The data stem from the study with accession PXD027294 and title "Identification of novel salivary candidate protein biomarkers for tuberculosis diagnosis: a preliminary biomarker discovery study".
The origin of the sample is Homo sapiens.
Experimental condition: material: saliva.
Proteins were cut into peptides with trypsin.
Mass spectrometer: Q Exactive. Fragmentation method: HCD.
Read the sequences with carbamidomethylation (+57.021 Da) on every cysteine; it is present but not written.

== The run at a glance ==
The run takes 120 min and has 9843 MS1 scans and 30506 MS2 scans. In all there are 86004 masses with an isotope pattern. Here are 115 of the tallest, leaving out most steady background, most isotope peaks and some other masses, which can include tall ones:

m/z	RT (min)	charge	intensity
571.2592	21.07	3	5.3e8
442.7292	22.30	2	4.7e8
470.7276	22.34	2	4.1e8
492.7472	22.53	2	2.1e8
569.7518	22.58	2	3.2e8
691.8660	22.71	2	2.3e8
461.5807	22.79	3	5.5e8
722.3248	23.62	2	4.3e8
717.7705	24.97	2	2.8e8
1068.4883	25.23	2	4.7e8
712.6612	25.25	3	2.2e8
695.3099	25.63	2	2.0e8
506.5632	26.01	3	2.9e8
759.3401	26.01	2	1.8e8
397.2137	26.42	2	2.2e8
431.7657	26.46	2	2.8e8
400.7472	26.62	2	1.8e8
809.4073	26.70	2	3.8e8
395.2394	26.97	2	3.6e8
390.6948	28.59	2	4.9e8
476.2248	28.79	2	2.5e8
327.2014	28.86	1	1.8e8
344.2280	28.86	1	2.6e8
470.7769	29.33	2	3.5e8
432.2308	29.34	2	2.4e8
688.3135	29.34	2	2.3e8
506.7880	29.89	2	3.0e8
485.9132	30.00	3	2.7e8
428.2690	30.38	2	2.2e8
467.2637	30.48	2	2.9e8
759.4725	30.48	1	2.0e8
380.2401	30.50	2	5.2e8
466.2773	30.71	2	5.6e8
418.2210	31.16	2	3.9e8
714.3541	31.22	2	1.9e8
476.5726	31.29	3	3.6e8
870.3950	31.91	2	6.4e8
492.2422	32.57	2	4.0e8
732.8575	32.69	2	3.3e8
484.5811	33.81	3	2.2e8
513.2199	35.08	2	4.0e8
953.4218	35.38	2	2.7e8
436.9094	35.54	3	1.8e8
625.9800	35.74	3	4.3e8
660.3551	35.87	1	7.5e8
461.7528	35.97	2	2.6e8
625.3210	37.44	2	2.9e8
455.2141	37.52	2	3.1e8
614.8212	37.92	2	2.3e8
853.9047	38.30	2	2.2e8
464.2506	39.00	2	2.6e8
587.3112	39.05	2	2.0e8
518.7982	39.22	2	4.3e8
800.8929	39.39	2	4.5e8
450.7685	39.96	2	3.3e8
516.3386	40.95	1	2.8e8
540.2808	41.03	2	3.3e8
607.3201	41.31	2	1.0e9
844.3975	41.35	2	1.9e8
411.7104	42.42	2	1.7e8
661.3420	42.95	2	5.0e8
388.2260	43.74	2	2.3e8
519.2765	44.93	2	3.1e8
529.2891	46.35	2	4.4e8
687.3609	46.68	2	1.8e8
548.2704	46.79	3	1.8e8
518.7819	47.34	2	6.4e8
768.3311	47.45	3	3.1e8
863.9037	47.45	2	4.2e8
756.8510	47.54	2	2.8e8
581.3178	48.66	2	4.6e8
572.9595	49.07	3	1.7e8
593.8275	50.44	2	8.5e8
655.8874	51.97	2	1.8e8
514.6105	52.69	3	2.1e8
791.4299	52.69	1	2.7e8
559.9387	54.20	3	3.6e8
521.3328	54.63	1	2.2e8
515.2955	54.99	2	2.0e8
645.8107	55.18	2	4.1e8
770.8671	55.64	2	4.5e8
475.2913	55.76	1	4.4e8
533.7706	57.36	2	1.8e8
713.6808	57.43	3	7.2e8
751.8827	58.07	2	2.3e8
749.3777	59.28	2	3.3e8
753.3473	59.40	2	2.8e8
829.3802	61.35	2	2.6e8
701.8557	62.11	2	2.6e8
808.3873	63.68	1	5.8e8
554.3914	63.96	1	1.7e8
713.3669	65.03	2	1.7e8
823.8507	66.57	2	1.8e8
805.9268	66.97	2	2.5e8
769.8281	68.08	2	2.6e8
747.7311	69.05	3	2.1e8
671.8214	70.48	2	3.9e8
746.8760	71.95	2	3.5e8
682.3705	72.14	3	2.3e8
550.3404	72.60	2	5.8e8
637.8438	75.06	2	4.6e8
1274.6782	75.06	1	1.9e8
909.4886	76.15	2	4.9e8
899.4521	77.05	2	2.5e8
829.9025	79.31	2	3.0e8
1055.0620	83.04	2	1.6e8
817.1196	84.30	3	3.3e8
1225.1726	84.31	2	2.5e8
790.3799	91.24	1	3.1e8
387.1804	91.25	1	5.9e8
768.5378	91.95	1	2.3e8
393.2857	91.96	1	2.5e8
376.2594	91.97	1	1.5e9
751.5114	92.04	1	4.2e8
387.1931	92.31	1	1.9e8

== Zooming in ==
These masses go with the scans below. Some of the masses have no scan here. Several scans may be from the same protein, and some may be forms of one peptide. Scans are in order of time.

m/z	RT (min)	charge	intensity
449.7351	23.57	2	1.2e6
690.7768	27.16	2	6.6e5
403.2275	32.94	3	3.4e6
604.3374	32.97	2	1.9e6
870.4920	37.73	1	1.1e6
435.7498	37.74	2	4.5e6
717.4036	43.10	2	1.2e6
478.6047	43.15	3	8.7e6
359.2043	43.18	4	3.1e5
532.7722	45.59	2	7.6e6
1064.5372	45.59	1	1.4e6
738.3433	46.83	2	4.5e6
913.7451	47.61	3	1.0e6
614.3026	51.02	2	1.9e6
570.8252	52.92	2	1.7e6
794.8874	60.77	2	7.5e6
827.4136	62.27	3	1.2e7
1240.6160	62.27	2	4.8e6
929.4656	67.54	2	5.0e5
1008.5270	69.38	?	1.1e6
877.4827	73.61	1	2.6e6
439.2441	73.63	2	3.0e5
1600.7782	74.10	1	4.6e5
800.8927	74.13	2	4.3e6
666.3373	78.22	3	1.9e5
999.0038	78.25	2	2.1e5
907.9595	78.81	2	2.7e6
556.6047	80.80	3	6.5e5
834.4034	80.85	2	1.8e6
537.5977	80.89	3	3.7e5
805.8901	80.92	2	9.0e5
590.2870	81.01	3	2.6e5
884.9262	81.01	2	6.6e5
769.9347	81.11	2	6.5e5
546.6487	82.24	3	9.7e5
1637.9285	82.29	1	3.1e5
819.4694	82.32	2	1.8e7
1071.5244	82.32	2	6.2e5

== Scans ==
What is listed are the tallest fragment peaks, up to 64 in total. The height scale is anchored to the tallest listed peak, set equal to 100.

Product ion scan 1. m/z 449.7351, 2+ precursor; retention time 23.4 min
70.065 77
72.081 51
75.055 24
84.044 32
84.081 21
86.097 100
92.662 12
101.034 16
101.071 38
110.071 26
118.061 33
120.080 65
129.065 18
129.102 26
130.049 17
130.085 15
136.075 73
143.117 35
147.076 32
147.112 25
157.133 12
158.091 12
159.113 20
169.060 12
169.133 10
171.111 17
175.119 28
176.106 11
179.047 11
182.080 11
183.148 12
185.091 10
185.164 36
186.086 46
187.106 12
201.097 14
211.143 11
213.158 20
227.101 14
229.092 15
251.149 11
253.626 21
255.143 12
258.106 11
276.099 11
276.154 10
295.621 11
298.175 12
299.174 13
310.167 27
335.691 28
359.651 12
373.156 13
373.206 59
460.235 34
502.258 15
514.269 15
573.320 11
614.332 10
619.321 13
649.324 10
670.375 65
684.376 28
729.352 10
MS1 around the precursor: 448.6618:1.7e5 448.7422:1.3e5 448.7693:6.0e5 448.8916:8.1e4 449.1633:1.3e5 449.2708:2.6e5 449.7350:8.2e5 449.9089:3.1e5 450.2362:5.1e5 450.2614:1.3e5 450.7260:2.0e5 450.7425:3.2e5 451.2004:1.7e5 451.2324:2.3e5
Fragment assignments:
imm P 70.065
imm E-H2O 84.044
imm K-NH3 84.081
imm L/I 86.097
b1 101.034
imm Q 101.071
y1-H2O 129.102
y1-NH3 130.085
y1 147.112
a2 201.097
b2 229.092
y2 276.154
internal PLS 298.175
y6++ 335.691
y3 373.206
y4 460.235
y5 573.320
y6 670.375
Interpretation: (carb)-GQPLSPEK
Match confidence: 85%
Source protein: Immunoglobulin heavy constant mu (IGHM, P01871)

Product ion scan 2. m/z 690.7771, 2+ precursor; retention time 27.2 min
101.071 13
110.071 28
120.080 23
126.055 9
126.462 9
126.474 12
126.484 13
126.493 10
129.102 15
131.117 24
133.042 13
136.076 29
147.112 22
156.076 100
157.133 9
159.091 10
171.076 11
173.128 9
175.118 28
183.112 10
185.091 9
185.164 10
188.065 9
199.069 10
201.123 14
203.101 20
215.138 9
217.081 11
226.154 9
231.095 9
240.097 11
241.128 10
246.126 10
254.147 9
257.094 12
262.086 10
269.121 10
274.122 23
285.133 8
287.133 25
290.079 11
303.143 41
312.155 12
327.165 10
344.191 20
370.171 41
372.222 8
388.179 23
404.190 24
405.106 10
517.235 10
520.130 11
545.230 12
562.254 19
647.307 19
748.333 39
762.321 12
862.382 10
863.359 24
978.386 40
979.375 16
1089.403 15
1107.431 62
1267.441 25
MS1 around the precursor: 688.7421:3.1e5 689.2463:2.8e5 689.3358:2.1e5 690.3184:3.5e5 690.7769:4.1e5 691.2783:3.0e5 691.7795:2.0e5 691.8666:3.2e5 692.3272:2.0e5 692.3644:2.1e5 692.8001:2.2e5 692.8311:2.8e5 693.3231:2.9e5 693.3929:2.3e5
Fragment assignments:
imm C(cam) 133.042
imm W 159.091
y1 175.118
a2 246.126
b2 274.122
y2-NH3 287.133
internal CED 405.106
internal CEDD 520.130
y5-NH3 545.230
y5 562.254
y6 748.333
y7 863.359
y8 978.386
y9 1107.431
Interpretation: ICEDDWNSGER
Match confidence: 99%
Source protein: Immunoglobulin heavy constant mu (IGHM, P01871)

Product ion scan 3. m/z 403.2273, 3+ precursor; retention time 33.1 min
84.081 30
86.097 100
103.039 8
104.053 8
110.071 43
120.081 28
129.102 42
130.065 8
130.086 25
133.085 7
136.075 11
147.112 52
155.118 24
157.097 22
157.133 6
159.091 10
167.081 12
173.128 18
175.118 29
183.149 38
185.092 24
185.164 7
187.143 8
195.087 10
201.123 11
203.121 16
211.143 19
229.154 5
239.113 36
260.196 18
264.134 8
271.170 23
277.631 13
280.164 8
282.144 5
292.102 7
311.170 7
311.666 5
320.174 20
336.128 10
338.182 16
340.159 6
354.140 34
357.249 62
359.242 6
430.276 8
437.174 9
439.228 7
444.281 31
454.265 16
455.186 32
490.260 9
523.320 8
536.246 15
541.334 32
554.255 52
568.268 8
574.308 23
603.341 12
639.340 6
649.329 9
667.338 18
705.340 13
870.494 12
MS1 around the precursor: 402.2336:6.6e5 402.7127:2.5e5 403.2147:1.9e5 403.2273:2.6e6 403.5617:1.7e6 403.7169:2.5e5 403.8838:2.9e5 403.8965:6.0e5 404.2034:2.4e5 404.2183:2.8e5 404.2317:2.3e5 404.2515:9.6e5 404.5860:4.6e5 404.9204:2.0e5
Fragment assignments:
imm K-NH3 84.081
imm L/I 86.097
imm H 110.071
y1-H2O 129.102
y1-NH3 130.086
y1 147.112
internal PS-CO 157.097
internal PS-H2O 167.081
a2 173.128
internal LP-CO 183.149
internal PS 185.092
b2 201.123
internal LP 211.143
internal TH 239.113
y2 260.196
internal PSP-H2O 264.134
y5++ 271.170
b5++ 277.631
internal PSP 282.144
b3-H2O 320.174
internal HTD-H2O 336.128
b3 338.182
internal THT 340.159
internal HTD 354.140
y3 357.249
b4 439.228
y4 444.281
internal THTD 455.186
y5-H2O 523.320
b5-H2O 536.246
y5 541.334
b5 554.255
a6 639.340
b6-H2O 649.329
b6 667.338
y8 870.494
Interpretation: VTHTDLPSPLK
Match confidence: 99%
Source protein: Immunoglobulin heavy constant mu (IGHM, P01871) (or a close relative)

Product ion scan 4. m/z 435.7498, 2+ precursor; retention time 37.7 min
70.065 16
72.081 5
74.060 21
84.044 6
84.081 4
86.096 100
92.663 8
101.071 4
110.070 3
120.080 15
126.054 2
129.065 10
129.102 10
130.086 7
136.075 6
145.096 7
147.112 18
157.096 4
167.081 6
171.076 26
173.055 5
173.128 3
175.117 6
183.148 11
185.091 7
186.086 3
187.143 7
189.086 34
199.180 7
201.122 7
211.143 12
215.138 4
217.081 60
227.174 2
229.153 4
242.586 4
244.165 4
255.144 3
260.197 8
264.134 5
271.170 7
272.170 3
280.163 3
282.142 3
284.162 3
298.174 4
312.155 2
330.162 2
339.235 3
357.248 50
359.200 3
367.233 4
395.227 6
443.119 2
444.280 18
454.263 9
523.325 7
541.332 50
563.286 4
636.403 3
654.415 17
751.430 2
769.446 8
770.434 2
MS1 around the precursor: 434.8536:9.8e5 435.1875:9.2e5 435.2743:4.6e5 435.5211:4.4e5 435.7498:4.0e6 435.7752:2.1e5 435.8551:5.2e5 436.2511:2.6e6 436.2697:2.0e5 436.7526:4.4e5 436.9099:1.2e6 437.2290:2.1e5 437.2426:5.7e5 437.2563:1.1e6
Compared with scan 3, the neutral mass is about 337.18 Da lighter. The peaks in common include scan 3's y1, y2, y3, y4, y5 and y5++. Moved by the same mass: that scan's b5 to 217.081 (b2 here), b6 to 330.162 (b3 here).
Fragment assignments:
imm P 70.065
a1 74.060
imm K-NH3 84.081
imm L/I 86.096
y1-H2O 129.102
y1-NH3 130.086
y1 147.112
internal PS-CO 157.096
internal PS-H2O 167.081
internal LP-CO 183.148
internal PS 185.091
a2 189.086
internal LP 211.143
b2 217.081
y2 260.197
internal PSP-H2O 264.134
y5++ 271.170
internal LPS-H2O 280.163
internal PSP 282.142
internal LPS 298.174
b3-H2O 312.155
b3 330.162
y3-H2O 339.235
y3 357.248
internal LPSP 395.227
y4 444.280
y5-H2O 523.325
y5 541.332
y6-H2O 636.403
y6 654.415
y7-H2O 751.430
y7 769.446
Interpretation: TDLPSPLK
Match confidence: 99%
Source protein: Immunoglobulin heavy constant mu (IGHM, P01871) (or a close relative)

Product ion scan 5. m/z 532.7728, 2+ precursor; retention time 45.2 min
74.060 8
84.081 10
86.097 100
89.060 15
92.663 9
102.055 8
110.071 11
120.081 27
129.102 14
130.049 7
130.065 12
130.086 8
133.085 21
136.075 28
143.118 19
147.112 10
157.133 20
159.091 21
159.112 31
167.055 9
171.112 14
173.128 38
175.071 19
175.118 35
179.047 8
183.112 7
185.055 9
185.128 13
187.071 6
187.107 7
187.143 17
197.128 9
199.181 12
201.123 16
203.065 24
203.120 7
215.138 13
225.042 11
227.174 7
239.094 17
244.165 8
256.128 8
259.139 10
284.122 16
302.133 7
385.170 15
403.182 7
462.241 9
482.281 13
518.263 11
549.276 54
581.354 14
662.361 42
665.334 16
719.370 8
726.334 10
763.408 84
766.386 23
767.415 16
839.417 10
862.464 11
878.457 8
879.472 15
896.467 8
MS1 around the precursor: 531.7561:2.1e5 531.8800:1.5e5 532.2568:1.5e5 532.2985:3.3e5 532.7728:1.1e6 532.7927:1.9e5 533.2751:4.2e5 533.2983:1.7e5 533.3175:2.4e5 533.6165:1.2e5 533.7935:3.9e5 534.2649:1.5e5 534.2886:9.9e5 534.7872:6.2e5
Fragment assignments:
imm T 74.060
imm L/I 86.097
imm W 159.091
internal SV-CO 159.112
internal VT-CO 173.128
a2 175.071
y1 175.118
internal VT-H2O 183.112
b2-H2O 185.055
internal SV 187.107
internal TI-CO 187.143
internal TI-H2O 197.128
internal VT 201.123
b2 203.065
internal TI 215.138
y2-NH3 259.139
b3-H2O 284.122
b3 302.133
b4-H2O 385.170
b4 403.182
y3 462.241
y4 549.276
y5 662.361
y6 763.408
Interpretation: DSVTISWTR
Match confidence: 99%
Source protein: Immunoglobulin heavy constant mu (IGHM, P01871) (or a close relative)

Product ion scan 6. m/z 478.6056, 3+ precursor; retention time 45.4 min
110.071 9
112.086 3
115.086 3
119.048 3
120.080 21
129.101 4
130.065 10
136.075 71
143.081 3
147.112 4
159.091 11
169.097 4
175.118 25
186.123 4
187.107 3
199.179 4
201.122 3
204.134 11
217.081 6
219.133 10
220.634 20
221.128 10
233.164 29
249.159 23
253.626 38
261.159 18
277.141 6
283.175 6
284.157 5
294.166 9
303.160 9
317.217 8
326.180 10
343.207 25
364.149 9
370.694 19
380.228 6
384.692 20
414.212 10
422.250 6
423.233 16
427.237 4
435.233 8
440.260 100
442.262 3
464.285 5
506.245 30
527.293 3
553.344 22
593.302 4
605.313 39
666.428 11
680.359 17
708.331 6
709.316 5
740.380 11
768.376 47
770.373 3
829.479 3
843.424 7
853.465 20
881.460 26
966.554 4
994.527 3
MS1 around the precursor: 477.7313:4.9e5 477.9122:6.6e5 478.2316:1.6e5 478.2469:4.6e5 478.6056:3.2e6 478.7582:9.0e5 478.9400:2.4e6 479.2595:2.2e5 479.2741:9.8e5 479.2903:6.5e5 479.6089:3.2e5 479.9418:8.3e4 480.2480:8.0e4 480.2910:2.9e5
Fragment assignments:
imm H 110.071
imm R-NH3 112.086
imm Y 136.075
internal PA 169.097
y1 175.118
b3-H2O++ 187.107
y4++ 220.634
b4++ 253.626
b2-NH3 277.141
b2 294.166
b5++ 303.160
y3-NH3 326.180
y3 343.207
b6++ 384.692
y4-H2O 422.250
y4-NH3 423.233
y4 440.260
b4 506.245
y5 553.344
b5 605.313
y6 666.428
a6 740.380
b6 768.376
a7 853.465
b7 881.460
Interpretation: HRPDVYLLPPAR
Match confidence: 99%
Source protein: Immunoglobulin heavy constant mu (IGHM, P01871) (or a close relative)

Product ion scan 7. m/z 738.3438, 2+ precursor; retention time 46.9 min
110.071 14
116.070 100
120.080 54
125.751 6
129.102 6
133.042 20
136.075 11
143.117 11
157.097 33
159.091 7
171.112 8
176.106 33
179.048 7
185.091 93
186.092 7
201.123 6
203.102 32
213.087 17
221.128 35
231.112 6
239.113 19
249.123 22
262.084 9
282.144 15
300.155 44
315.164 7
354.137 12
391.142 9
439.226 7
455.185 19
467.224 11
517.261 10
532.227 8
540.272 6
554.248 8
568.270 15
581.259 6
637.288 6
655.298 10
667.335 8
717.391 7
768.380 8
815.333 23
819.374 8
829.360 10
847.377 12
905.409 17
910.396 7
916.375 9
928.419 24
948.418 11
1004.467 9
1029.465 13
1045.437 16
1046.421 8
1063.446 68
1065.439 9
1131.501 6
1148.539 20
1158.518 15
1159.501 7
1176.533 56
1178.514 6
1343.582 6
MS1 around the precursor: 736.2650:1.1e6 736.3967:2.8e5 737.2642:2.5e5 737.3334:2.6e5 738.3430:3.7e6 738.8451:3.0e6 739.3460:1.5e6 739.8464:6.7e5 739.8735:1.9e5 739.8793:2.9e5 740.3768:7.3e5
Fragment assignments:
imm H 110.071
y1 116.070
imm F 120.080
imm C(cam) 133.042
y2-H2O 185.091
y2-H2O iso1 186.092
internal TV 201.123
y2 203.102
a2 221.128
b2-H2O 231.112
internal TH 239.113
b2 249.123
internal TC 262.084
y3-H2O 282.144
y3 300.155
internal HTD 354.137
b3-H2O 391.142
internal TVTH 439.226
internal THTD 455.185
internal HTDL 467.224
b9++ 532.227
b11++ 637.288
a7 819.374
b7-H2O 829.360
b7 847.377
b8 948.418
b9-H2O 1045.437
b9 1063.446
a10 1148.539
b10-H2O 1158.518
b10 1176.533
Interpretation: FTCTVTHTDLPSP
Match confidence: 99%
Source protein: Immunoglobulin heavy constant mu (IGHM, P01871) (or a close relative)

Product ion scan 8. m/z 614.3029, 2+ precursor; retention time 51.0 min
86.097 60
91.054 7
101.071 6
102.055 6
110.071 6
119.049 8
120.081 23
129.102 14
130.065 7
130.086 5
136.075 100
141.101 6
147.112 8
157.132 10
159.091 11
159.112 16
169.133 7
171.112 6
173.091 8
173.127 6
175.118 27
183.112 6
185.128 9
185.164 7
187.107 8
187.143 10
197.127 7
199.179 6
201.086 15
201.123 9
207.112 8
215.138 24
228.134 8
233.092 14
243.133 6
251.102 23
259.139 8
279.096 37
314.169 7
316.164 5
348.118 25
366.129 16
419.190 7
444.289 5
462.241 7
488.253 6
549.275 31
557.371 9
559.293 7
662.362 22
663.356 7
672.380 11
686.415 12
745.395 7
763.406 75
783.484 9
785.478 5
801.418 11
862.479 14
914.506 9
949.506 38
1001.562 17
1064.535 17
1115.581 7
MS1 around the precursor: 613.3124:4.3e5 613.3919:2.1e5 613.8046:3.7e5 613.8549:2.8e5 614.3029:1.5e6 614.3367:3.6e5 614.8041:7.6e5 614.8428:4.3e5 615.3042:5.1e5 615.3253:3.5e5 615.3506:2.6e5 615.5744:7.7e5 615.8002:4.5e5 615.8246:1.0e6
Compared with scan 5, the neutral mass is about 163.06 Da heavier. The peaks in common include scan 5's y1, y3, y4, y5 and y6. Shifted by that mass: that scan's b2 to 366.129 (b3 here).
Fragment assignments:
imm L/I 86.097
imm Y 136.075
imm W 159.091
internal SV-CO 159.112
internal VT-CO 173.127
y1 175.118
internal VT-H2O 183.112
internal SV 187.107
internal TI-CO 187.143
internal TI-H2O 197.127
internal VT 201.123
internal TI 215.138
a2 251.102
y2-NH3 259.139
b2 279.096
b3-H2O 348.118
b3 366.129
y3 462.241
y4 549.275
y5 662.362
y6-H2O 745.395
y6 763.406
y7 862.479
y8 949.506
y9 1064.535
Interpretation: YDSVTISWTR
Match confidence: 99%
Source protein: Immunoglobulin heavy constant mu (IGHM, P01871) (or a close relative)

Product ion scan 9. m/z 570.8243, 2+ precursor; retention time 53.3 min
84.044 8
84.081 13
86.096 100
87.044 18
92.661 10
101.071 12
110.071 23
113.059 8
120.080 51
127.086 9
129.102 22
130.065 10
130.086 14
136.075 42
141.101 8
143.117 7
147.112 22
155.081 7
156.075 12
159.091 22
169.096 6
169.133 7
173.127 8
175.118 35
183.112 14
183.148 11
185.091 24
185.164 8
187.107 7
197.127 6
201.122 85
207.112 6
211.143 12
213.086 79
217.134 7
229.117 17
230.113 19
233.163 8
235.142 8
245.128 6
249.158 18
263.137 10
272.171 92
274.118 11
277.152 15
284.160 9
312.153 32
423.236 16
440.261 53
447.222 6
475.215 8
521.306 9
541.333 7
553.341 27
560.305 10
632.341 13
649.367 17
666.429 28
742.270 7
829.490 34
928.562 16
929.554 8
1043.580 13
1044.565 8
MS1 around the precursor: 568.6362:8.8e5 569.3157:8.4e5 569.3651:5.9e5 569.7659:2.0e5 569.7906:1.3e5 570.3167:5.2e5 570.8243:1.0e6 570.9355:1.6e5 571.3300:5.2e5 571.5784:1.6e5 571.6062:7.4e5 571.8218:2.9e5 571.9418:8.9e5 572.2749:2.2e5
Compared with scan 6, this peptide measures about 293.16 Da lighter. Shared peaks include that scan's y1, y4, y5 and y6. Moved by the same mass: that scan's b4 to 213.086 (b2 here), b5 to 312.153 (b3 here), b6 to 475.215 (b4 here).
Fragment assignments:
imm L/I 86.096
imm Y 136.075
internal PA-CO 141.101
internal PA 169.096
y1 175.118
internal LP-CO 183.148
a2 185.091
internal LP 211.143
b2 213.086
internal VY-CO 235.142
internal YL-CO 249.158
internal VY 263.137
internal YL 277.152
a3 284.160
b3 312.153
y4-NH3 423.236
y4 440.261
a4 447.222
b4 475.215
y5 553.341
y6 666.429
y7 829.490
y8 928.562
y9 1043.580
Interpretation: PDVYLLPPAR
Match confidence: 99%
Source protein: Immunoglobulin heavy constant mu (IGHM, P01871) (or a close relative)

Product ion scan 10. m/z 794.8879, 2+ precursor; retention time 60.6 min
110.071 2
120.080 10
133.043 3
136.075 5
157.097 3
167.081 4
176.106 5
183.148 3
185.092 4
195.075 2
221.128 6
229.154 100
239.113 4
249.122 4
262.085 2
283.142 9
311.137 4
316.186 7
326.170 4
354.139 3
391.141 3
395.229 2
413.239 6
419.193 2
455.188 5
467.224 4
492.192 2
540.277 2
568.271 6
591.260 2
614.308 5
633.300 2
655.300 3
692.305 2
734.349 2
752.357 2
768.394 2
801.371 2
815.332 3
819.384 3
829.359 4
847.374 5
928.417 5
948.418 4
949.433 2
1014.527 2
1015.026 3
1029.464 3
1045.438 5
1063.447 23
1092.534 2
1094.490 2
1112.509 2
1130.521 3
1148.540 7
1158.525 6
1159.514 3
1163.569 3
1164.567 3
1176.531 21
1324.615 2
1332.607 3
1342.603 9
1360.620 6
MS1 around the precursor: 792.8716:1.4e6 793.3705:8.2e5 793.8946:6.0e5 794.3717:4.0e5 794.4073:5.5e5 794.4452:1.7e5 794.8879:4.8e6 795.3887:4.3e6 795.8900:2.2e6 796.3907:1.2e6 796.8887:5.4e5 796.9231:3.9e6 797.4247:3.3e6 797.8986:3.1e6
Relative to scan 7, the neutral mass is about 113.09 Da heavier. The peaks in common include that scan's b2, b7, b8, b9 and b10. Shifted by that mass: that scan's y1 to 229.154 (y2 here), y2 to 316.186 (y3 here), y3 to 413.239 (y4 here).
Fragment assignments:
imm H 110.071
imm F 120.080
imm C(cam) 133.043
internal PS-CO 157.097
internal PS-H2O 167.081
internal PS 185.092
a2 221.128
y2 229.154
internal TH 239.113
b2 249.122
internal TC 262.085
y3 316.186
internal DLP 326.170
internal HTD 354.139
b3-H2O 391.141
y4-H2O 395.229
y4 413.239
internal THTD 455.188
internal HTDL 467.224
b4-H2O 492.192
b5-H2O 591.260
b6-H2O 692.305
a7 819.384
b7-H2O 829.359
b7 847.374
b8 948.418
b9-H2O 1045.438
b9 1063.447
a10 1148.540
b10-H2O 1158.525
b10 1176.531
b12-H2O 1342.603
b12 1360.620
Interpretation: FTCTVTHTDLPSPL
Match confidence: 99%
Source protein: Immunoglobulin heavy constant mu (IGHM, P01871) (or a close relative)

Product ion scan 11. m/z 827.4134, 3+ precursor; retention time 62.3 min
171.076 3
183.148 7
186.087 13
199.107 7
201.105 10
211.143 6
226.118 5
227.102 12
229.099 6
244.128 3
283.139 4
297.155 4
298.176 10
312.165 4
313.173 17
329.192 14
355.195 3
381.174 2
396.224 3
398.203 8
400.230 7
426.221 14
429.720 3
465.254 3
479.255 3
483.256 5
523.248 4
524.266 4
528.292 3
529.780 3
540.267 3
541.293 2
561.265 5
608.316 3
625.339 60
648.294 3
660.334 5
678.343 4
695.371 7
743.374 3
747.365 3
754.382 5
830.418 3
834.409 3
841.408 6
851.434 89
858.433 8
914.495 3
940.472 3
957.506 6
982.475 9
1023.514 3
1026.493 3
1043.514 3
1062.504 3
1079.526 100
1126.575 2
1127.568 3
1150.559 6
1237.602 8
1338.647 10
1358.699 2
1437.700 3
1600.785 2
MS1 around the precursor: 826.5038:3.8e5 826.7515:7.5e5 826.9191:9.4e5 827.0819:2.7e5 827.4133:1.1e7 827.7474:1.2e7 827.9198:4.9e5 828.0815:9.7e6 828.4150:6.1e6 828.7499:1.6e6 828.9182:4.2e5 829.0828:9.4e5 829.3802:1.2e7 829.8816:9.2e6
Fragment assignments:
internal PL-CO 183.148
b2 186.087
internal PE-CO 199.107
internal PM-CO 201.105
internal PL 211.143
internal QP 226.118
internal PE 227.102
internal PM 229.099
b3 283.139
internal PQA 297.155
internal PLS 298.176
y3-NH3 312.165
y6++ 313.173
y3 329.192
b4 396.224
internal PEK(carb) 398.203
y4 400.230
y8++ 426.221
b5 483.256
internal PEPQA 523.248
y5 528.292
y10++ 540.267
internal PEK(carb)Y 561.265
y6-NH3 608.316
y6 625.339
internal PEK(carb)YV 660.334
internal PLSPEK(carb) 695.371
y7 754.382
y8-NH3 834.409
y8 851.434
y9 982.475
b9-NH3 1026.493
b9 1043.514
y10-NH3 1062.504
y10 1079.526
y11 1150.559
y12 1237.602
y13 1338.647
y14 1437.700
y15 1600.785
Interpretation: GQPLSPEK(carb)YVTSAPMPEPQAPGR
Match confidence: 90%
Source protein: Immunoglobulin heavy constant mu (IGHM, P01871)

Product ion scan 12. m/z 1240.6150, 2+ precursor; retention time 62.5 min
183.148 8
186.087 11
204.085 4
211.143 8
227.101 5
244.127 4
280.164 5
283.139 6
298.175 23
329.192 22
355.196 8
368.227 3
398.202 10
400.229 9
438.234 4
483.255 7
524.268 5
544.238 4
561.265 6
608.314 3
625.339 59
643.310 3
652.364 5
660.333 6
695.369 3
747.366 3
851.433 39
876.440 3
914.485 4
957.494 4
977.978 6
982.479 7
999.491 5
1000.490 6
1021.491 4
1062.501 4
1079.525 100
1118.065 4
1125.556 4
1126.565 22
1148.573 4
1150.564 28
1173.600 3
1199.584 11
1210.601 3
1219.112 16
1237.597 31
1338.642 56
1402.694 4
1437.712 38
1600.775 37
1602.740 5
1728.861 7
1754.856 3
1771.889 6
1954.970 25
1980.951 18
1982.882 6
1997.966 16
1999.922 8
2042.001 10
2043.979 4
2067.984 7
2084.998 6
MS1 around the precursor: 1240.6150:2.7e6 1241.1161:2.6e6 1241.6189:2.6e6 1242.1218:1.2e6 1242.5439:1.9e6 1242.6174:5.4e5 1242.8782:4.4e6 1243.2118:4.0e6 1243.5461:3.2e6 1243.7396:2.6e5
Same neutral mass as scan 11, in a different charge state and at about the same time. Recurring here: scan 11's y8, y9, y10, y11, y12, y13, y14 and y15.
Fragment assignments:
internal PL-CO 183.148
b2 186.087
internal PL 211.143
internal PE 227.101
internal PLS-H2O 280.164
b3 283.139
internal PLS 298.175
y3 329.192
internal PEK(carb) 398.202
y4 400.229
b5 483.255
internal PLSPE 524.268
internal PEK(carb)Y 561.265
y6-NH3 608.314
y6 625.339
internal PEK(carb)YV 660.333
internal PLSPEK(carb) 695.369
y8 851.433
y9 982.479
y18++ 999.491
y10-NH3 1062.501
y10 1079.525
b10-NH3 1125.556
y11 1150.564
y12 1237.597
y13 1338.642
y14 1437.712
y15 1600.775
y16-NH3 1754.856
y16 1771.889
y18-NH3 1980.951
y18 1997.966
y19-NH3 2067.984
y19 2084.998
Interpretation: GQPLSPEK(carb)YVTSAPMPEPQAPGR
Match confidence: 90%
Source protein: Immunoglobulin heavy constant mu (IGHM, P01871)

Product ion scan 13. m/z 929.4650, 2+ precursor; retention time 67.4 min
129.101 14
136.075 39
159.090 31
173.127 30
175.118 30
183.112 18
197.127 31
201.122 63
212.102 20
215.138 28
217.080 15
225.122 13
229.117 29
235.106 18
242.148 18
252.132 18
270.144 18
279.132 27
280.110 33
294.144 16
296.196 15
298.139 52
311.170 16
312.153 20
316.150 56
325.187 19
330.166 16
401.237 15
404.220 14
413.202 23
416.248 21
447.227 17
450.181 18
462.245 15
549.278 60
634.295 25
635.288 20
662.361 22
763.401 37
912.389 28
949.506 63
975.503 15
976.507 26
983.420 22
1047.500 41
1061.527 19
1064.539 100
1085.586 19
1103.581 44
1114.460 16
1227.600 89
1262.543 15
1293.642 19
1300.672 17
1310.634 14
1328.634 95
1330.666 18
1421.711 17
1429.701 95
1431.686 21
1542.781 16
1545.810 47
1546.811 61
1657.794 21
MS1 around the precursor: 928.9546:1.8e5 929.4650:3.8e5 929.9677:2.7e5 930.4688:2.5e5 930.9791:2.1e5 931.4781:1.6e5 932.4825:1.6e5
Relative to scan 8, the neutral mass is about 630.32 Da heavier. Recurring here: scan 8's y1, y3, y4, y5, y6, y8 and y9.
Fragment assignments:
imm Y 136.075
imm W 159.090
a2 173.127
y1 175.118
b2-H2O 183.112
internal LT-H2O 197.127
b2 201.122
internal LT 215.138
internal TD 217.080
internal DL 229.117
b3-H2O 298.139
internal TDL-H2O 312.153
b3 316.150
internal TDL 330.166
internal SVTI 401.237
y3 462.245
y4 549.278
y5 662.361
y6 763.401
y8 949.506
y9-NH3 1047.500
y9 1064.539
y10 1227.600
y11-H2O 1310.634
y11 1328.634
y12 1429.701
y13 1542.781
y14 1657.794
Interpretation: VTDLTTYDSVTISWTR
Match confidence: 99%
Source protein: Immunoglobulin heavy constant mu (IGHM, P01871) (or a close relative)

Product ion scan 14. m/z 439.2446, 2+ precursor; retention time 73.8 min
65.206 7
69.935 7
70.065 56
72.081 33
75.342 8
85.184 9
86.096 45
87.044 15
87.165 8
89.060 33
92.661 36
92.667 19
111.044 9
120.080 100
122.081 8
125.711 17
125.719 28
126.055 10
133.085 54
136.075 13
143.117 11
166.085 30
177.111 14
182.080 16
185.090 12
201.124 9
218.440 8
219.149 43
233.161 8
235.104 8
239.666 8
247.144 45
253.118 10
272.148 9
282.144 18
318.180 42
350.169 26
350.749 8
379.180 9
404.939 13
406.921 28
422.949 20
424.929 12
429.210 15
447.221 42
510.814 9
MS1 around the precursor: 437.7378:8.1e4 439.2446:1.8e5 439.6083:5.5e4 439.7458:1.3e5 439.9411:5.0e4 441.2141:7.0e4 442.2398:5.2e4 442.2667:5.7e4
Fragment assignments:
imm P 70.065
imm V 72.081
imm L/I 86.096
imm F 120.080
y1 166.085
internal PS 185.090
a2 219.149
y2-H2O 235.104
b2 247.144
y2 253.118
internal PPS 282.144
b3 318.180
y3 350.169
y4-H2O 429.210
y4 447.221
Interpretation: VFAIPPSF
Match confidence: 99%
Source protein: Immunoglobulin heavy constant mu (IGHM, P01871) (or a close relative)

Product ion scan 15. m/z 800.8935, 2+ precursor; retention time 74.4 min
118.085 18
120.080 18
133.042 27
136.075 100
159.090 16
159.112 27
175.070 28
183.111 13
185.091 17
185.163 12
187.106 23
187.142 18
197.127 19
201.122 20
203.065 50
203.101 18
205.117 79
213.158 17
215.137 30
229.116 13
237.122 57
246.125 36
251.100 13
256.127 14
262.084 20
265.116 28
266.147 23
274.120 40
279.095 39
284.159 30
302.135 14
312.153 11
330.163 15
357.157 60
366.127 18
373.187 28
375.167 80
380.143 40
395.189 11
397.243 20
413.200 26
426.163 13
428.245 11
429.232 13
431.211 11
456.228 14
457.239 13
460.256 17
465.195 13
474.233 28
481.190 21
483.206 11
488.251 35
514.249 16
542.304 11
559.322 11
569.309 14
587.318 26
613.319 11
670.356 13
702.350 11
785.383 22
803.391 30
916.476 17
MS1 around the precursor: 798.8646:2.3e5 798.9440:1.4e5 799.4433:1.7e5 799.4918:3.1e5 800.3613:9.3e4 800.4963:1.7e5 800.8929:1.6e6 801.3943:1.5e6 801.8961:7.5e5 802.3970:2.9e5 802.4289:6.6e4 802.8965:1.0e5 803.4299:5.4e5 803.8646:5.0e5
Fragment assignments:
y1 118.085
imm C(cam) 133.042
imm Y 136.075
y2-H2O 187.106
a2 187.142
b2-H2O 197.127
y2 205.117
b2 215.137
y3-H2O 302.135
internal TDL-H2O 312.153
internal TDL 330.163
b3-H2O 357.157
internal YDS 366.127
internal CLV 373.187
b3 375.167
internal TYD 380.143
internal LVTD 429.232
internal TDLT 431.211
a4 460.256
y4-H2O 465.195
internal TCLV 474.233
internal TTYD 481.190
y4 483.206
b4 488.251
a5 559.322
b5-H2O 569.309
b5 587.318
b6-H2O 670.356
b7-H2O 785.383
b7 803.391
b8 916.476
Interpretation: LTCLVTDLTTYDSV
Match confidence: 99%
Source protein: Immunoglobulin heavy constant mu (IGHM, P01871) (or a close relative)

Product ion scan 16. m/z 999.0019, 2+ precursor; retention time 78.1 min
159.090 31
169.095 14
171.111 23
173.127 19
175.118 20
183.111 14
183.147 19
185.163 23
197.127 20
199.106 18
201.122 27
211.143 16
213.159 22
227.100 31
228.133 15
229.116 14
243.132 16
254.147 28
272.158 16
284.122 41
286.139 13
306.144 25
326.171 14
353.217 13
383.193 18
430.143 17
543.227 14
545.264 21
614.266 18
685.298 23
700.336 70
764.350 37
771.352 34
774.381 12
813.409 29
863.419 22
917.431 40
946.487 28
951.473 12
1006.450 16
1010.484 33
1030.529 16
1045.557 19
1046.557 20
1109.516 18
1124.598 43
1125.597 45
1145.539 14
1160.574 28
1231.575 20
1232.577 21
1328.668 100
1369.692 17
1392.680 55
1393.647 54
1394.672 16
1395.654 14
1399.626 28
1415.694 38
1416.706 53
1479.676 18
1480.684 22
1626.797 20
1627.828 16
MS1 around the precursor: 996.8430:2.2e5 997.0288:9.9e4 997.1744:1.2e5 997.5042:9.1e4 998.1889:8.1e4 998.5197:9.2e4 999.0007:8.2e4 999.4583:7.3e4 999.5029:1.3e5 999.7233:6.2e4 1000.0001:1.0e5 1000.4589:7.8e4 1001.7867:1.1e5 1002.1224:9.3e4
Fragment assignments:
imm W 159.090
y1 175.118
a2 185.163
b2 213.159
b4-H2O 353.217
y5 764.350
y6 863.419
y7-CH4SO 946.487
y7 1010.484
y8-CH4SO 1045.557
y8-CH4SO iso1 1046.557
y11-CH4SO 1328.668
y11 1392.680
y12 1479.676
y12 iso1 1480.684
y13 1626.797
Interpretation: LVTGFSPADVFVQWM(ox)QR
Match confidence: 90%
Runners-up: LVTGFSPADVFVQW(ox)MQR - 5%
The peaks do not settle the modification site.
Source protein: Immunoglobulin heavy constant mu (IGHM, P01871) (or a close relative)

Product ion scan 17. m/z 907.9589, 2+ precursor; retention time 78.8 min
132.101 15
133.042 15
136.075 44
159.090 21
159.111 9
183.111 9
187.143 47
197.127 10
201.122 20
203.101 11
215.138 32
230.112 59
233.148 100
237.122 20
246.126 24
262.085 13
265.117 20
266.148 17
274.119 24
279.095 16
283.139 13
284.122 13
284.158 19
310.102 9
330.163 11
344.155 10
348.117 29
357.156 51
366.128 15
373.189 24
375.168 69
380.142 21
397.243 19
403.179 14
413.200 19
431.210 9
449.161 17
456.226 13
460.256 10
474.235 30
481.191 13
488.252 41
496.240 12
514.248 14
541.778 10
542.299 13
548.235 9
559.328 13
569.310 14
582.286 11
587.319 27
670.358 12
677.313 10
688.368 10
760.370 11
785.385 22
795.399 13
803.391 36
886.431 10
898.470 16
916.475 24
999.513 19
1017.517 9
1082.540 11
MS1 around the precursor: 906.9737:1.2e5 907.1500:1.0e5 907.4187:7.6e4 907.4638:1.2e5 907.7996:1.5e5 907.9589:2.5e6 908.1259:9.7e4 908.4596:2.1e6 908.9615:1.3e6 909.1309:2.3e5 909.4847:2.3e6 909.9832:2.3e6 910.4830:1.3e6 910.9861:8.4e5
Compared with scan 15, the neutral mass is about 214.13 Da heavier. The peaks in common include that scan's b2, b3, b4, b5, b7 and b8.
Fragment assignments:
y1 132.101
imm C(cam) 133.042
imm Y 136.075
internal VT-H2O 183.111
a2 187.143
b2-H2O 197.127
internal VT 201.122
internal TT 203.101
b2 215.138
y2 233.148
internal TY-CO 237.122
internal CL-CO 246.126
internal TC 262.085
internal TY 265.117
internal CL 274.119
internal YD 279.095
internal TDL 330.163
internal YDS-H2O 348.117
b3-H2O 357.156
internal YDS 366.128
internal CLV 373.189
b3 375.168
internal TYD 380.142
internal DSVT 403.179
internal TDLT 431.210
a4 460.256
internal TCLV 474.235
internal TTYD 481.191
b4 488.252
a5 559.328
b5-H2O 569.310
b5 587.319
b6-H2O 670.358
b6 688.368
b7-H2O 785.385
b7 803.391
b8-H2O 898.470
b8 916.475
b9-H2O 999.513
b9 1017.517
Interpretation: LTCLVTDLTTYDSVTI
Match confidence: 99%
Source protein: Immunoglobulin heavy constant mu (IGHM, P01871) (or a close relative)

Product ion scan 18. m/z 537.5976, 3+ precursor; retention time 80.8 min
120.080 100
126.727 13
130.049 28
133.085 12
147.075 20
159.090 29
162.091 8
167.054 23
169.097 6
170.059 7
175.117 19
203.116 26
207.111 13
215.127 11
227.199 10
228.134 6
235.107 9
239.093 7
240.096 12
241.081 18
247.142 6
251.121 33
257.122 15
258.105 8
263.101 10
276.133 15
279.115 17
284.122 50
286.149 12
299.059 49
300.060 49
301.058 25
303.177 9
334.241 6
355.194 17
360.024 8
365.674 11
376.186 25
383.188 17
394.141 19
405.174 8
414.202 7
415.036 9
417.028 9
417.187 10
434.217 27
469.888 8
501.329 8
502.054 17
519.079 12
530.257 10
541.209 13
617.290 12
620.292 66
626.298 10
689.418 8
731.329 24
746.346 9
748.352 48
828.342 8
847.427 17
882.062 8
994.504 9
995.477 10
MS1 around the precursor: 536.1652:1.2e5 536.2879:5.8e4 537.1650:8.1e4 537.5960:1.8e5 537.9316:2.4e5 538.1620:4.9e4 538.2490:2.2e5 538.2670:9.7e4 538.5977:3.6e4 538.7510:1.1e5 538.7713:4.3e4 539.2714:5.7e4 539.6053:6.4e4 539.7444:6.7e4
Fragment assignments:
imm F 120.080
imm W 159.090
y1 175.117
a2 207.111
b2 235.107
internal PAD 284.122
y2-NH3 286.149
y2 303.177
internal PADV 383.188
y3-NH3 417.187
y3 434.217
internal PADVF 530.257
b6 617.290
y4 620.292
y5-NH3 731.329
b7-H2O 746.346
y5 748.352
y6 847.427
y7 994.504
Interpretation: FSPADVFVQWMQR
Match confidence: 99%
Source protein: Immunoglobulin heavy constant mu (IGHM, P01871) (or a close relative)

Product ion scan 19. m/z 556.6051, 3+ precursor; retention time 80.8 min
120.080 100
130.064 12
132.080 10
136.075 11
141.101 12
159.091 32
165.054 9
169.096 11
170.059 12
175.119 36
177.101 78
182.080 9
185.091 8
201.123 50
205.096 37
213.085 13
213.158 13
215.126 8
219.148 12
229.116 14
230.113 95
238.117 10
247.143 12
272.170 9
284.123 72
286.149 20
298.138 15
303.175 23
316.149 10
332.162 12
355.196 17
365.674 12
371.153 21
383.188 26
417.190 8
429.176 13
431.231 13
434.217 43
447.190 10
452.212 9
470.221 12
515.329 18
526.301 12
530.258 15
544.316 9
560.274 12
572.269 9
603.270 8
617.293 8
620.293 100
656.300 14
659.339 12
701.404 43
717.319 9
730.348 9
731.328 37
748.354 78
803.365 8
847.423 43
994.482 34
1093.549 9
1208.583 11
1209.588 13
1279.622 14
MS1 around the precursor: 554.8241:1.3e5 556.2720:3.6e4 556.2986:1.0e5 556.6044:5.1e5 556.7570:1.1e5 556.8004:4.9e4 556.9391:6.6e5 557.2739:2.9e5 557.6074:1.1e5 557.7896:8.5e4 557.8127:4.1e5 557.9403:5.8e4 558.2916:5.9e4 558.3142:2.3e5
Against scan 18, this peptide measures about 57.02 Da heavier. Recurring here: scan 18's y1, y2, y3, y4, y5, y6 and y7.
Fragment assignments:
imm F 120.080
internal PA-CO 141.101
imm W 159.091
internal PA 169.096
y1 175.119
a2 177.101
internal SP 185.091
b2 205.096
internal VF-CO 219.148
internal VF 247.143
internal PAD 284.123
y2-NH3 286.149
y2 303.175
internal FSP 332.162
internal SPAD 371.153
internal PADV 383.188
y3-NH3 417.190
y3 434.217
internal PADVF 530.258
y4-NH3 603.270
y4 620.293
b7-H2O 656.300
y5-NH3 731.328
y5 748.354
b8-H2O 803.365
y6 847.423
y7 994.482
y8 1093.549
y9 1208.583
y9 iso1 1209.588
y10 1279.622
Interpretation: GFSPADVFVQWMQR
Match confidence: 99%
Source protein: Immunoglobulin heavy constant mu (IGHM, P01871) (or a close relative)

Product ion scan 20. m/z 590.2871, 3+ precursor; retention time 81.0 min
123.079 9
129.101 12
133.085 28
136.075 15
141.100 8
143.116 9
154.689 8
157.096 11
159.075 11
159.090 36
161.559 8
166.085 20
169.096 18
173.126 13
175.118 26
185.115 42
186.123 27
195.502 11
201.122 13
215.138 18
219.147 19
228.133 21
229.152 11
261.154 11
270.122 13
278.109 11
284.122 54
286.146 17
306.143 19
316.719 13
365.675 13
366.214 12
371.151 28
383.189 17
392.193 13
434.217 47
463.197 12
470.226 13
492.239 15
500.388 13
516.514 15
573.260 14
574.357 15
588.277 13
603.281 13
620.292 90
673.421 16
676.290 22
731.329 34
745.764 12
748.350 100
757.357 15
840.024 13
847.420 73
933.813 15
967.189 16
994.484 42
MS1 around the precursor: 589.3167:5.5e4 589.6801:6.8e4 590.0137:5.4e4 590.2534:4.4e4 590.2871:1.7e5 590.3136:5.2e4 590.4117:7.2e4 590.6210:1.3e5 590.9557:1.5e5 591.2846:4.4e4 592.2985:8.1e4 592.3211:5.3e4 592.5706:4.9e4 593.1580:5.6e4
Relative to scan 19, the neutral mass is about 101.05 Da heavier. Shared peaks include that scan's y1, y3, y4, y5, y6 and y7. Moved by the same mass: that scan's b2 to 306.143 (b3 here).
Fragment assignments:
internal PA-CO 141.100
b2 159.075
imm W 159.090
internal PA 169.096
y1 175.118
internal VQ 228.133
internal PAD 284.122
y2-NH3 286.146
b3 306.143
internal SPAD 371.151
internal PADV 383.189
y3 434.217
y4 620.292
b7 676.290
y5-NH3 731.329
y5 748.350
y6 847.420
y7 994.484
Interpretation: TGFSPADVFVQWMQR
Match confidence: 99%
Source protein: Immunoglobulin heavy constant mu (IGHM, P01871) (or a close relative)

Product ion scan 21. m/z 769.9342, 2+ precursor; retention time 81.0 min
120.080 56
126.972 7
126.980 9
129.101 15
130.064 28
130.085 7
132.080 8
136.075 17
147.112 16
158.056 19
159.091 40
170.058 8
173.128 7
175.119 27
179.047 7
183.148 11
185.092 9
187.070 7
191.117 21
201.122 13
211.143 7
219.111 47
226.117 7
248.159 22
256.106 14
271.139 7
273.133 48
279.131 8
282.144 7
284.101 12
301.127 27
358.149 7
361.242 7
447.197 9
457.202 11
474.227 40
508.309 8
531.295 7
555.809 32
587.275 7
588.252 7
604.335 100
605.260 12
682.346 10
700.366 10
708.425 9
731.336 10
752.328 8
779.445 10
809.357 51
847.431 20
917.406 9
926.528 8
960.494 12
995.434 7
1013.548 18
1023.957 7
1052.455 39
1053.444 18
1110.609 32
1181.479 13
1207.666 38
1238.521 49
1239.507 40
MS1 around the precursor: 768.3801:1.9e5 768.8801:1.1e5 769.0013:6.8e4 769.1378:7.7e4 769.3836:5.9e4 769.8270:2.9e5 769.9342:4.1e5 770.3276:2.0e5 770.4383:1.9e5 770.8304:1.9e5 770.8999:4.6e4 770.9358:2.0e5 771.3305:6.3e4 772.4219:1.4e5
Fragment assignments:
imm F 120.080
y1-H2O 129.101
y1-NH3 130.085
y1 147.112
a2 191.117
b2 219.111
y2 248.159
internal PPS 282.144
y3 361.242
y4 508.309
y10++ 555.809
internal PPSFAS 587.275
y11++ 604.335
y6 708.425
y8 926.528
y10 1110.609
y11 1207.666
Interpretation: FAIPPSFASIFLTK
Match confidence: 99%
Source protein: Immunoglobulin heavy constant mu (IGHM, P01871) (or a close relative)

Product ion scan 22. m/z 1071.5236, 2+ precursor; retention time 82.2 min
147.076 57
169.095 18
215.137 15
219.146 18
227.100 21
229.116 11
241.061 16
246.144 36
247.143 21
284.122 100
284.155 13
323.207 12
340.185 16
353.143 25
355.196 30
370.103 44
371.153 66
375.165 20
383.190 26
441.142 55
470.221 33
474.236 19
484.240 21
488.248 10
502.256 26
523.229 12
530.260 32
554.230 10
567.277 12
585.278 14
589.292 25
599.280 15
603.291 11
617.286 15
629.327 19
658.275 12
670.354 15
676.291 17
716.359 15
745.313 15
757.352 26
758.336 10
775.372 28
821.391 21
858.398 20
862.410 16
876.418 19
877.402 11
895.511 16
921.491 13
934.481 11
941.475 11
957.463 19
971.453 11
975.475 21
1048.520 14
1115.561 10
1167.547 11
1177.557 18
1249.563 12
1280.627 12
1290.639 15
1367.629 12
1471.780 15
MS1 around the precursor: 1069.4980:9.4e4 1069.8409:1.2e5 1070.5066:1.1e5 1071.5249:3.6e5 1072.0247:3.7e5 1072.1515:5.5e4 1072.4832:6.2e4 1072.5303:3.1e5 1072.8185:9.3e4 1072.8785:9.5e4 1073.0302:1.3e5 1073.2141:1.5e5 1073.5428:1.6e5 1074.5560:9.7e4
Fragment assignments:
y1 147.076
y2-NH3 229.116
y2 246.144
internal PAD 284.122
b4-H2O 371.153
internal ITC 375.165
internal PADV 383.190
internal TCLV 474.236
b5-H2O 484.240
internal ITCL 488.248
b5 502.256
internal PADVF 530.260
b6-H2O 585.278
y5-H2O 589.292
b6 603.291
internal PADVFV 629.327
b7-H2O 745.313
b8-H2O 858.398
y8 862.410
b8 876.418
b9-H2O 957.463
b9 975.475
y10-H2O 1048.520
b11-H2O 1115.561
y11 1167.547
b12 1280.627
b13 1367.629
Interpretation: ESATITCLVTGFSPADVFVQ
Match confidence: 90%
Source protein: Immunoglobulin heavy constant mu (IGHM, P01871) (or a close relative)

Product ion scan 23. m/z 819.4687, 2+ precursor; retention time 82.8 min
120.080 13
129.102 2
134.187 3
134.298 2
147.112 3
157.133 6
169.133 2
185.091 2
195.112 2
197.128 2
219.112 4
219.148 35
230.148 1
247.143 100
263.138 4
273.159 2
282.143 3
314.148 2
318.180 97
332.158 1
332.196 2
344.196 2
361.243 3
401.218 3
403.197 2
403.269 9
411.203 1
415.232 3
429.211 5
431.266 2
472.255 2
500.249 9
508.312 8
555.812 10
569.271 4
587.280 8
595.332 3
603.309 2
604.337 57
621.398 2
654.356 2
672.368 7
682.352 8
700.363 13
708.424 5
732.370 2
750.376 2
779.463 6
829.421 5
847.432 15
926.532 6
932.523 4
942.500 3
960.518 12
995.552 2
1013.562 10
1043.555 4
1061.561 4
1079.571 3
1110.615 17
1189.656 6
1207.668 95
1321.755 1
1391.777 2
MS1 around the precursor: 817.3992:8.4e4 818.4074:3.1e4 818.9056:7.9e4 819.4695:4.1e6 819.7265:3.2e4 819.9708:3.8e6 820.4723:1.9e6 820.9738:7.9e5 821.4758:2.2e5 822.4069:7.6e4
Compared with scan 21, this peptide measures about 99.07 Da heavier. The peaks in common include that scan's y3, y4, y6, y8, y10, y10++, y11 and y11++. Shifted by that mass: that scan's b2 to 318.180 (b3 here).
Fragment assignments:
imm F 120.080
y1-H2O 129.102
y1 147.112
internal PS 185.091
internal PP 195.112
internal FA 219.112
a2 219.148
y2-H2O 230.148
b2 247.143
internal PPS 282.143
internal PSF-H2O 314.148
b3 318.180
internal PSF 332.158
internal FAI 332.196
y3 361.243
internal PSFA 403.197
a4 403.269
internal PPSF 429.211
b4 431.266
internal PPSFA 500.249
y4 508.312
y10++ 555.812
internal PPSFAS 587.280
y11-H2O++ 595.332
internal PSFASI 603.309
y11++ 604.337
y5 621.398
y6 708.424
y7 779.463
y8 926.532
y9-H2O 995.552
y9 1013.562
y10 1110.615
y11-H2O 1189.656
y11 1207.668
y13 1391.777
Interpretation: VFAIPPSFASIFLTK
Match confidence: 99%
Source protein: Immunoglobulin heavy constant mu (IGHM, P01871) (or a close relative)

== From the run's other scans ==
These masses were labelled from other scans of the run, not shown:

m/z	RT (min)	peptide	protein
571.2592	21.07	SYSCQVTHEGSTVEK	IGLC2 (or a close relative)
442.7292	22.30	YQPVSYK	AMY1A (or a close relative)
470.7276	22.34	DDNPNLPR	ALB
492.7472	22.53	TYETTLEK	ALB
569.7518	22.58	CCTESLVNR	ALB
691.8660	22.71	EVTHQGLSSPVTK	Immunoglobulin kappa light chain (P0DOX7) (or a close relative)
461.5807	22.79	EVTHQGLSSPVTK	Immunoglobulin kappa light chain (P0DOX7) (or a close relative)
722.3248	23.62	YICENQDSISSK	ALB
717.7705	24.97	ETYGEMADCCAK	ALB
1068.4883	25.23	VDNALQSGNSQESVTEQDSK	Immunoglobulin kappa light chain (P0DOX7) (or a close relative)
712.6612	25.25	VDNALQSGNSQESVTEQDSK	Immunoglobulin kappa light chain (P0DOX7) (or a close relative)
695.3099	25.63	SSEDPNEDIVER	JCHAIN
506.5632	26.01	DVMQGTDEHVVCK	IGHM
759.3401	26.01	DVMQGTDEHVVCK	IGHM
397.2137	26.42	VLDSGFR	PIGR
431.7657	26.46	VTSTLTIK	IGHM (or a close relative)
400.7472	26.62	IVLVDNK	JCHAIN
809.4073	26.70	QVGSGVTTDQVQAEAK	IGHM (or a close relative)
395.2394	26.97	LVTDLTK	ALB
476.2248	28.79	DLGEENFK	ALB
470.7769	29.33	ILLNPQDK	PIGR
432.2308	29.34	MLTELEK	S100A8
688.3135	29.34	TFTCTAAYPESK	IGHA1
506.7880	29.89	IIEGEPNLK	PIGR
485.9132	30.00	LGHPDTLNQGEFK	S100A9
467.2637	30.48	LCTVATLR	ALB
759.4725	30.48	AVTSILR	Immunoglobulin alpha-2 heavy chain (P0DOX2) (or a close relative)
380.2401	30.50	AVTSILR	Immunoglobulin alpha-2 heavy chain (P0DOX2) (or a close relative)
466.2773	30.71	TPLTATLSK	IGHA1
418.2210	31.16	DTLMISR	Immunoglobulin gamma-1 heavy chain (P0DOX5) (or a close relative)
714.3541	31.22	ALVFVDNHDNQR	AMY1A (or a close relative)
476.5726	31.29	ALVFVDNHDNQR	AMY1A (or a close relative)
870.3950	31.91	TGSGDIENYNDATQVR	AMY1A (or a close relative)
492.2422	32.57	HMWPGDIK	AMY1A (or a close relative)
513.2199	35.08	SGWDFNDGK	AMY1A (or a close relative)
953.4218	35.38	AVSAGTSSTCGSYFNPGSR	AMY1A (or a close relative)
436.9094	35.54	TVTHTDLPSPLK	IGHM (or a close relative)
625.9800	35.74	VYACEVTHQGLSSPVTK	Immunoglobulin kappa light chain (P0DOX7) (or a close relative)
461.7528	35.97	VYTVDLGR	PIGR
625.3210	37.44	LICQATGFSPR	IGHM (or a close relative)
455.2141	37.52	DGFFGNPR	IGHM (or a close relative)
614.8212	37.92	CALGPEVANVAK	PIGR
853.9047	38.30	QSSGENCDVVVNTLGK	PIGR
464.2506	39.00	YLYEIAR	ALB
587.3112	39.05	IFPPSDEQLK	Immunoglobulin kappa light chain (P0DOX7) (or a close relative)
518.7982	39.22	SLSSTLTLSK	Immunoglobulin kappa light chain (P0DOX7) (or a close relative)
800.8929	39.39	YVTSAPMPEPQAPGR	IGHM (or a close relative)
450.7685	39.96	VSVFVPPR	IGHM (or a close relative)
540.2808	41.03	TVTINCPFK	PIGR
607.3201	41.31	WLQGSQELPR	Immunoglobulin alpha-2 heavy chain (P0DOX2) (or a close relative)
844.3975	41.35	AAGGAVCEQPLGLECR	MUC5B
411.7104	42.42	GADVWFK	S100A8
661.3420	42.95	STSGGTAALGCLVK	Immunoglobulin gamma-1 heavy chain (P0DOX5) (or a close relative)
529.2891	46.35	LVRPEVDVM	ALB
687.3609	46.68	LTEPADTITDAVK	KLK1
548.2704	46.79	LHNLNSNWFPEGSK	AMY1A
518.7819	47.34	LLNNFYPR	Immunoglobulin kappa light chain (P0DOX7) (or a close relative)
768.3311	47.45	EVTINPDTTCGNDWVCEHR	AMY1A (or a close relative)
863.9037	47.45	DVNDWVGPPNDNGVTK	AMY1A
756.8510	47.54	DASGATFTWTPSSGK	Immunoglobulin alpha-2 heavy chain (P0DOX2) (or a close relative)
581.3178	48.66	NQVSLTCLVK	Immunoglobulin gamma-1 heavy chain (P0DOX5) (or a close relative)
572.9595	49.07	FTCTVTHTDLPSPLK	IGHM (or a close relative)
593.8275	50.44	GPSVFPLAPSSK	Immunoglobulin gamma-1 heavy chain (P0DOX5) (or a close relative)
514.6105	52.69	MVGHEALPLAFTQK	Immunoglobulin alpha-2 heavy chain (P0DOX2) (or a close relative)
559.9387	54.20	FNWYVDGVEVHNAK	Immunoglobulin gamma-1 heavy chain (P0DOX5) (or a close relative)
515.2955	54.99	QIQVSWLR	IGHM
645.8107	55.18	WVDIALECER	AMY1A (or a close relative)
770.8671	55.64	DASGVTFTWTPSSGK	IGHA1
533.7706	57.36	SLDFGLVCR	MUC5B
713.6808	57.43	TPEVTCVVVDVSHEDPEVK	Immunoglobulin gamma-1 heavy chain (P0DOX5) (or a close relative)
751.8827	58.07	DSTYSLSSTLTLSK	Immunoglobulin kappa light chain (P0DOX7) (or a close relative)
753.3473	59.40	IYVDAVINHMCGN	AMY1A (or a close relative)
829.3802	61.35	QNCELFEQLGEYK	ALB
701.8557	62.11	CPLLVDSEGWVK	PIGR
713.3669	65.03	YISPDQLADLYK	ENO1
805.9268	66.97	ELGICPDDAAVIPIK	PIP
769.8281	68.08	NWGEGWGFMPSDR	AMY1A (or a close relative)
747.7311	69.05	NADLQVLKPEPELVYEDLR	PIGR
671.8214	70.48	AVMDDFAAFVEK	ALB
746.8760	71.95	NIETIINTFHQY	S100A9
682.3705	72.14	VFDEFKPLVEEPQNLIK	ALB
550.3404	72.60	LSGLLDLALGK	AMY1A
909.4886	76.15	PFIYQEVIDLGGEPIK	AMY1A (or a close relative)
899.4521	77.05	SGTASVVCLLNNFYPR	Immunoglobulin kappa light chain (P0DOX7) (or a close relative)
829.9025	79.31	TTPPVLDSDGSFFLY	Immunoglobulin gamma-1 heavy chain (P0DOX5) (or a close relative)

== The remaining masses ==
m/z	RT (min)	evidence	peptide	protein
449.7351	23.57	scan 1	(carb)-GQPLSPEK	IGHM
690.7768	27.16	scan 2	ICEDDWNSGER	IGHM
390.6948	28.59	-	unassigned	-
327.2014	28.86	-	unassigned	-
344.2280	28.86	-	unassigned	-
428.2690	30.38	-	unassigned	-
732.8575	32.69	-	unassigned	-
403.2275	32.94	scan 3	VTHTDLPSPLK	IGHM (or a close relative)
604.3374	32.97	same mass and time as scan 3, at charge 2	VTHTDLPSPLK	IGHM (or a close relative)
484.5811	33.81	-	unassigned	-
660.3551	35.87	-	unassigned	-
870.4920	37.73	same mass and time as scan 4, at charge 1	TDLPSPLK	IGHM (or a close relative)
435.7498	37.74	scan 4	TDLPSPLK	IGHM (or a close relative)
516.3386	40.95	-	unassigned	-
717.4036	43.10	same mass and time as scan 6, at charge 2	HRPDVYLLPPAR	IGHM (or a close relative)
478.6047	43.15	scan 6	HRPDVYLLPPAR	IGHM (or a close relative)
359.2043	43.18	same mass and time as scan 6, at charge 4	HRPDVYLLPPAR	IGHM (or a close relative)
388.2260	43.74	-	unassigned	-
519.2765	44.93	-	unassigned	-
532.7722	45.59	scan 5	DSVTISWTR	IGHM (or a close relative)
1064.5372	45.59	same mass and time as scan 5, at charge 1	DSVTISWTR	IGHM (or a close relative)
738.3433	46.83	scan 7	FTCTVTHTDLPSP	IGHM (or a close relative)
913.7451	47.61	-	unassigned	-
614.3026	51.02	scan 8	YDSVTISWTR	IGHM (or a close relative)
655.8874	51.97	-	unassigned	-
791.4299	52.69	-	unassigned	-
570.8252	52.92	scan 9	PDVYLLPPAR	IGHM (or a close relative)
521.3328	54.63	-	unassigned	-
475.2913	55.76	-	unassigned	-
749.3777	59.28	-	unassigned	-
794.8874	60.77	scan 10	FTCTVTHTDLPSPL	IGHM (or a close relative)
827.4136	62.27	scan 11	GQPLSPEK(carb)YVTSAPMPEPQAPGR	IGHM
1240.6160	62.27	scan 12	GQPLSPEK(carb)YVTSAPMPEPQAPGR	IGHM
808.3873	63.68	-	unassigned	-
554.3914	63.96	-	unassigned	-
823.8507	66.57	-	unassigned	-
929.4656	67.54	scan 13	VTDLTTYDSVTISWTR	IGHM (or a close relative)
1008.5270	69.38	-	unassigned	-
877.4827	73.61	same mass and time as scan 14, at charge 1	VFAIPPSF	IGHM (or a close relative)
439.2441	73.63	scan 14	VFAIPPSF	IGHM (or a close relative)
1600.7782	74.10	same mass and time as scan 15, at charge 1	LTCLVTDLTTYDSV	IGHM (or a close relative)
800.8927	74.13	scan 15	LTCLVTDLTTYDSV	IGHM (or a close relative)
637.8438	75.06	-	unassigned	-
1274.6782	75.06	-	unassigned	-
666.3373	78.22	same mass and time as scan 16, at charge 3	LVTGFSPADVFVQWM(ox)QR (site uncertain)	IGHM (or a close relative)
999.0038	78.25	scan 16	LVTGFSPADVFVQWM(ox)QR (site uncertain)	IGHM (or a close relative)
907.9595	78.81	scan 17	LTCLVTDLTTYDSVTI	IGHM (or a close relative)
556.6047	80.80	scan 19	GFSPADVFVQWMQR	IGHM (or a close relative)
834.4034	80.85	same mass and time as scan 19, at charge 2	GFSPADVFVQWMQR	IGHM (or a close relative)
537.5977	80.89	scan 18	FSPADVFVQWMQR	IGHM (or a close relative)
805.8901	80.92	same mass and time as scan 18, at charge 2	FSPADVFVQWMQR	IGHM (or a close relative)
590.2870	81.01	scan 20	TGFSPADVFVQWMQR	IGHM (or a close relative)
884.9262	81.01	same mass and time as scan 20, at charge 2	TGFSPADVFVQWMQR	IGHM (or a close relative)
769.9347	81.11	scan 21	FAIPPSFASIFLTK	IGHM (or a close relative)
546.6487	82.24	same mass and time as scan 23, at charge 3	VFAIPPSFASIFLTK	IGHM (or a close relative)
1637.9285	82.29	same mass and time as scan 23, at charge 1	VFAIPPSFASIFLTK	IGHM (or a close relative)
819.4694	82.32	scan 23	VFAIPPSFASIFLTK	IGHM (or a close relative)
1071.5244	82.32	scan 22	ESATITCLVTGFSPADVFVQ	IGHM (or a close relative)
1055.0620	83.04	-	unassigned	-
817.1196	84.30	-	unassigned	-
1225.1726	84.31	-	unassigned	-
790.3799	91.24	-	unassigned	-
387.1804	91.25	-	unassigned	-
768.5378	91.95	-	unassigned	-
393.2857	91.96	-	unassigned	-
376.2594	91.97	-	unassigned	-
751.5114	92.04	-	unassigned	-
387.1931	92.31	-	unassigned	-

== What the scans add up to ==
- Scans 1, 2, 3, 4, 5, 6, 7, 8, 9, 10, 11, 12, 13, 14, 15, 16, 17, 18, 19, 20, 21, 22 and 23: 22 peptides of Immunoglobulin heavy constant mu (IGHM, P01871). These scans cover residues 224-238, 242-261, 290-315, 327-338 and 345-391 of its 474 residues. 19 of the peptides could also come from a close relative.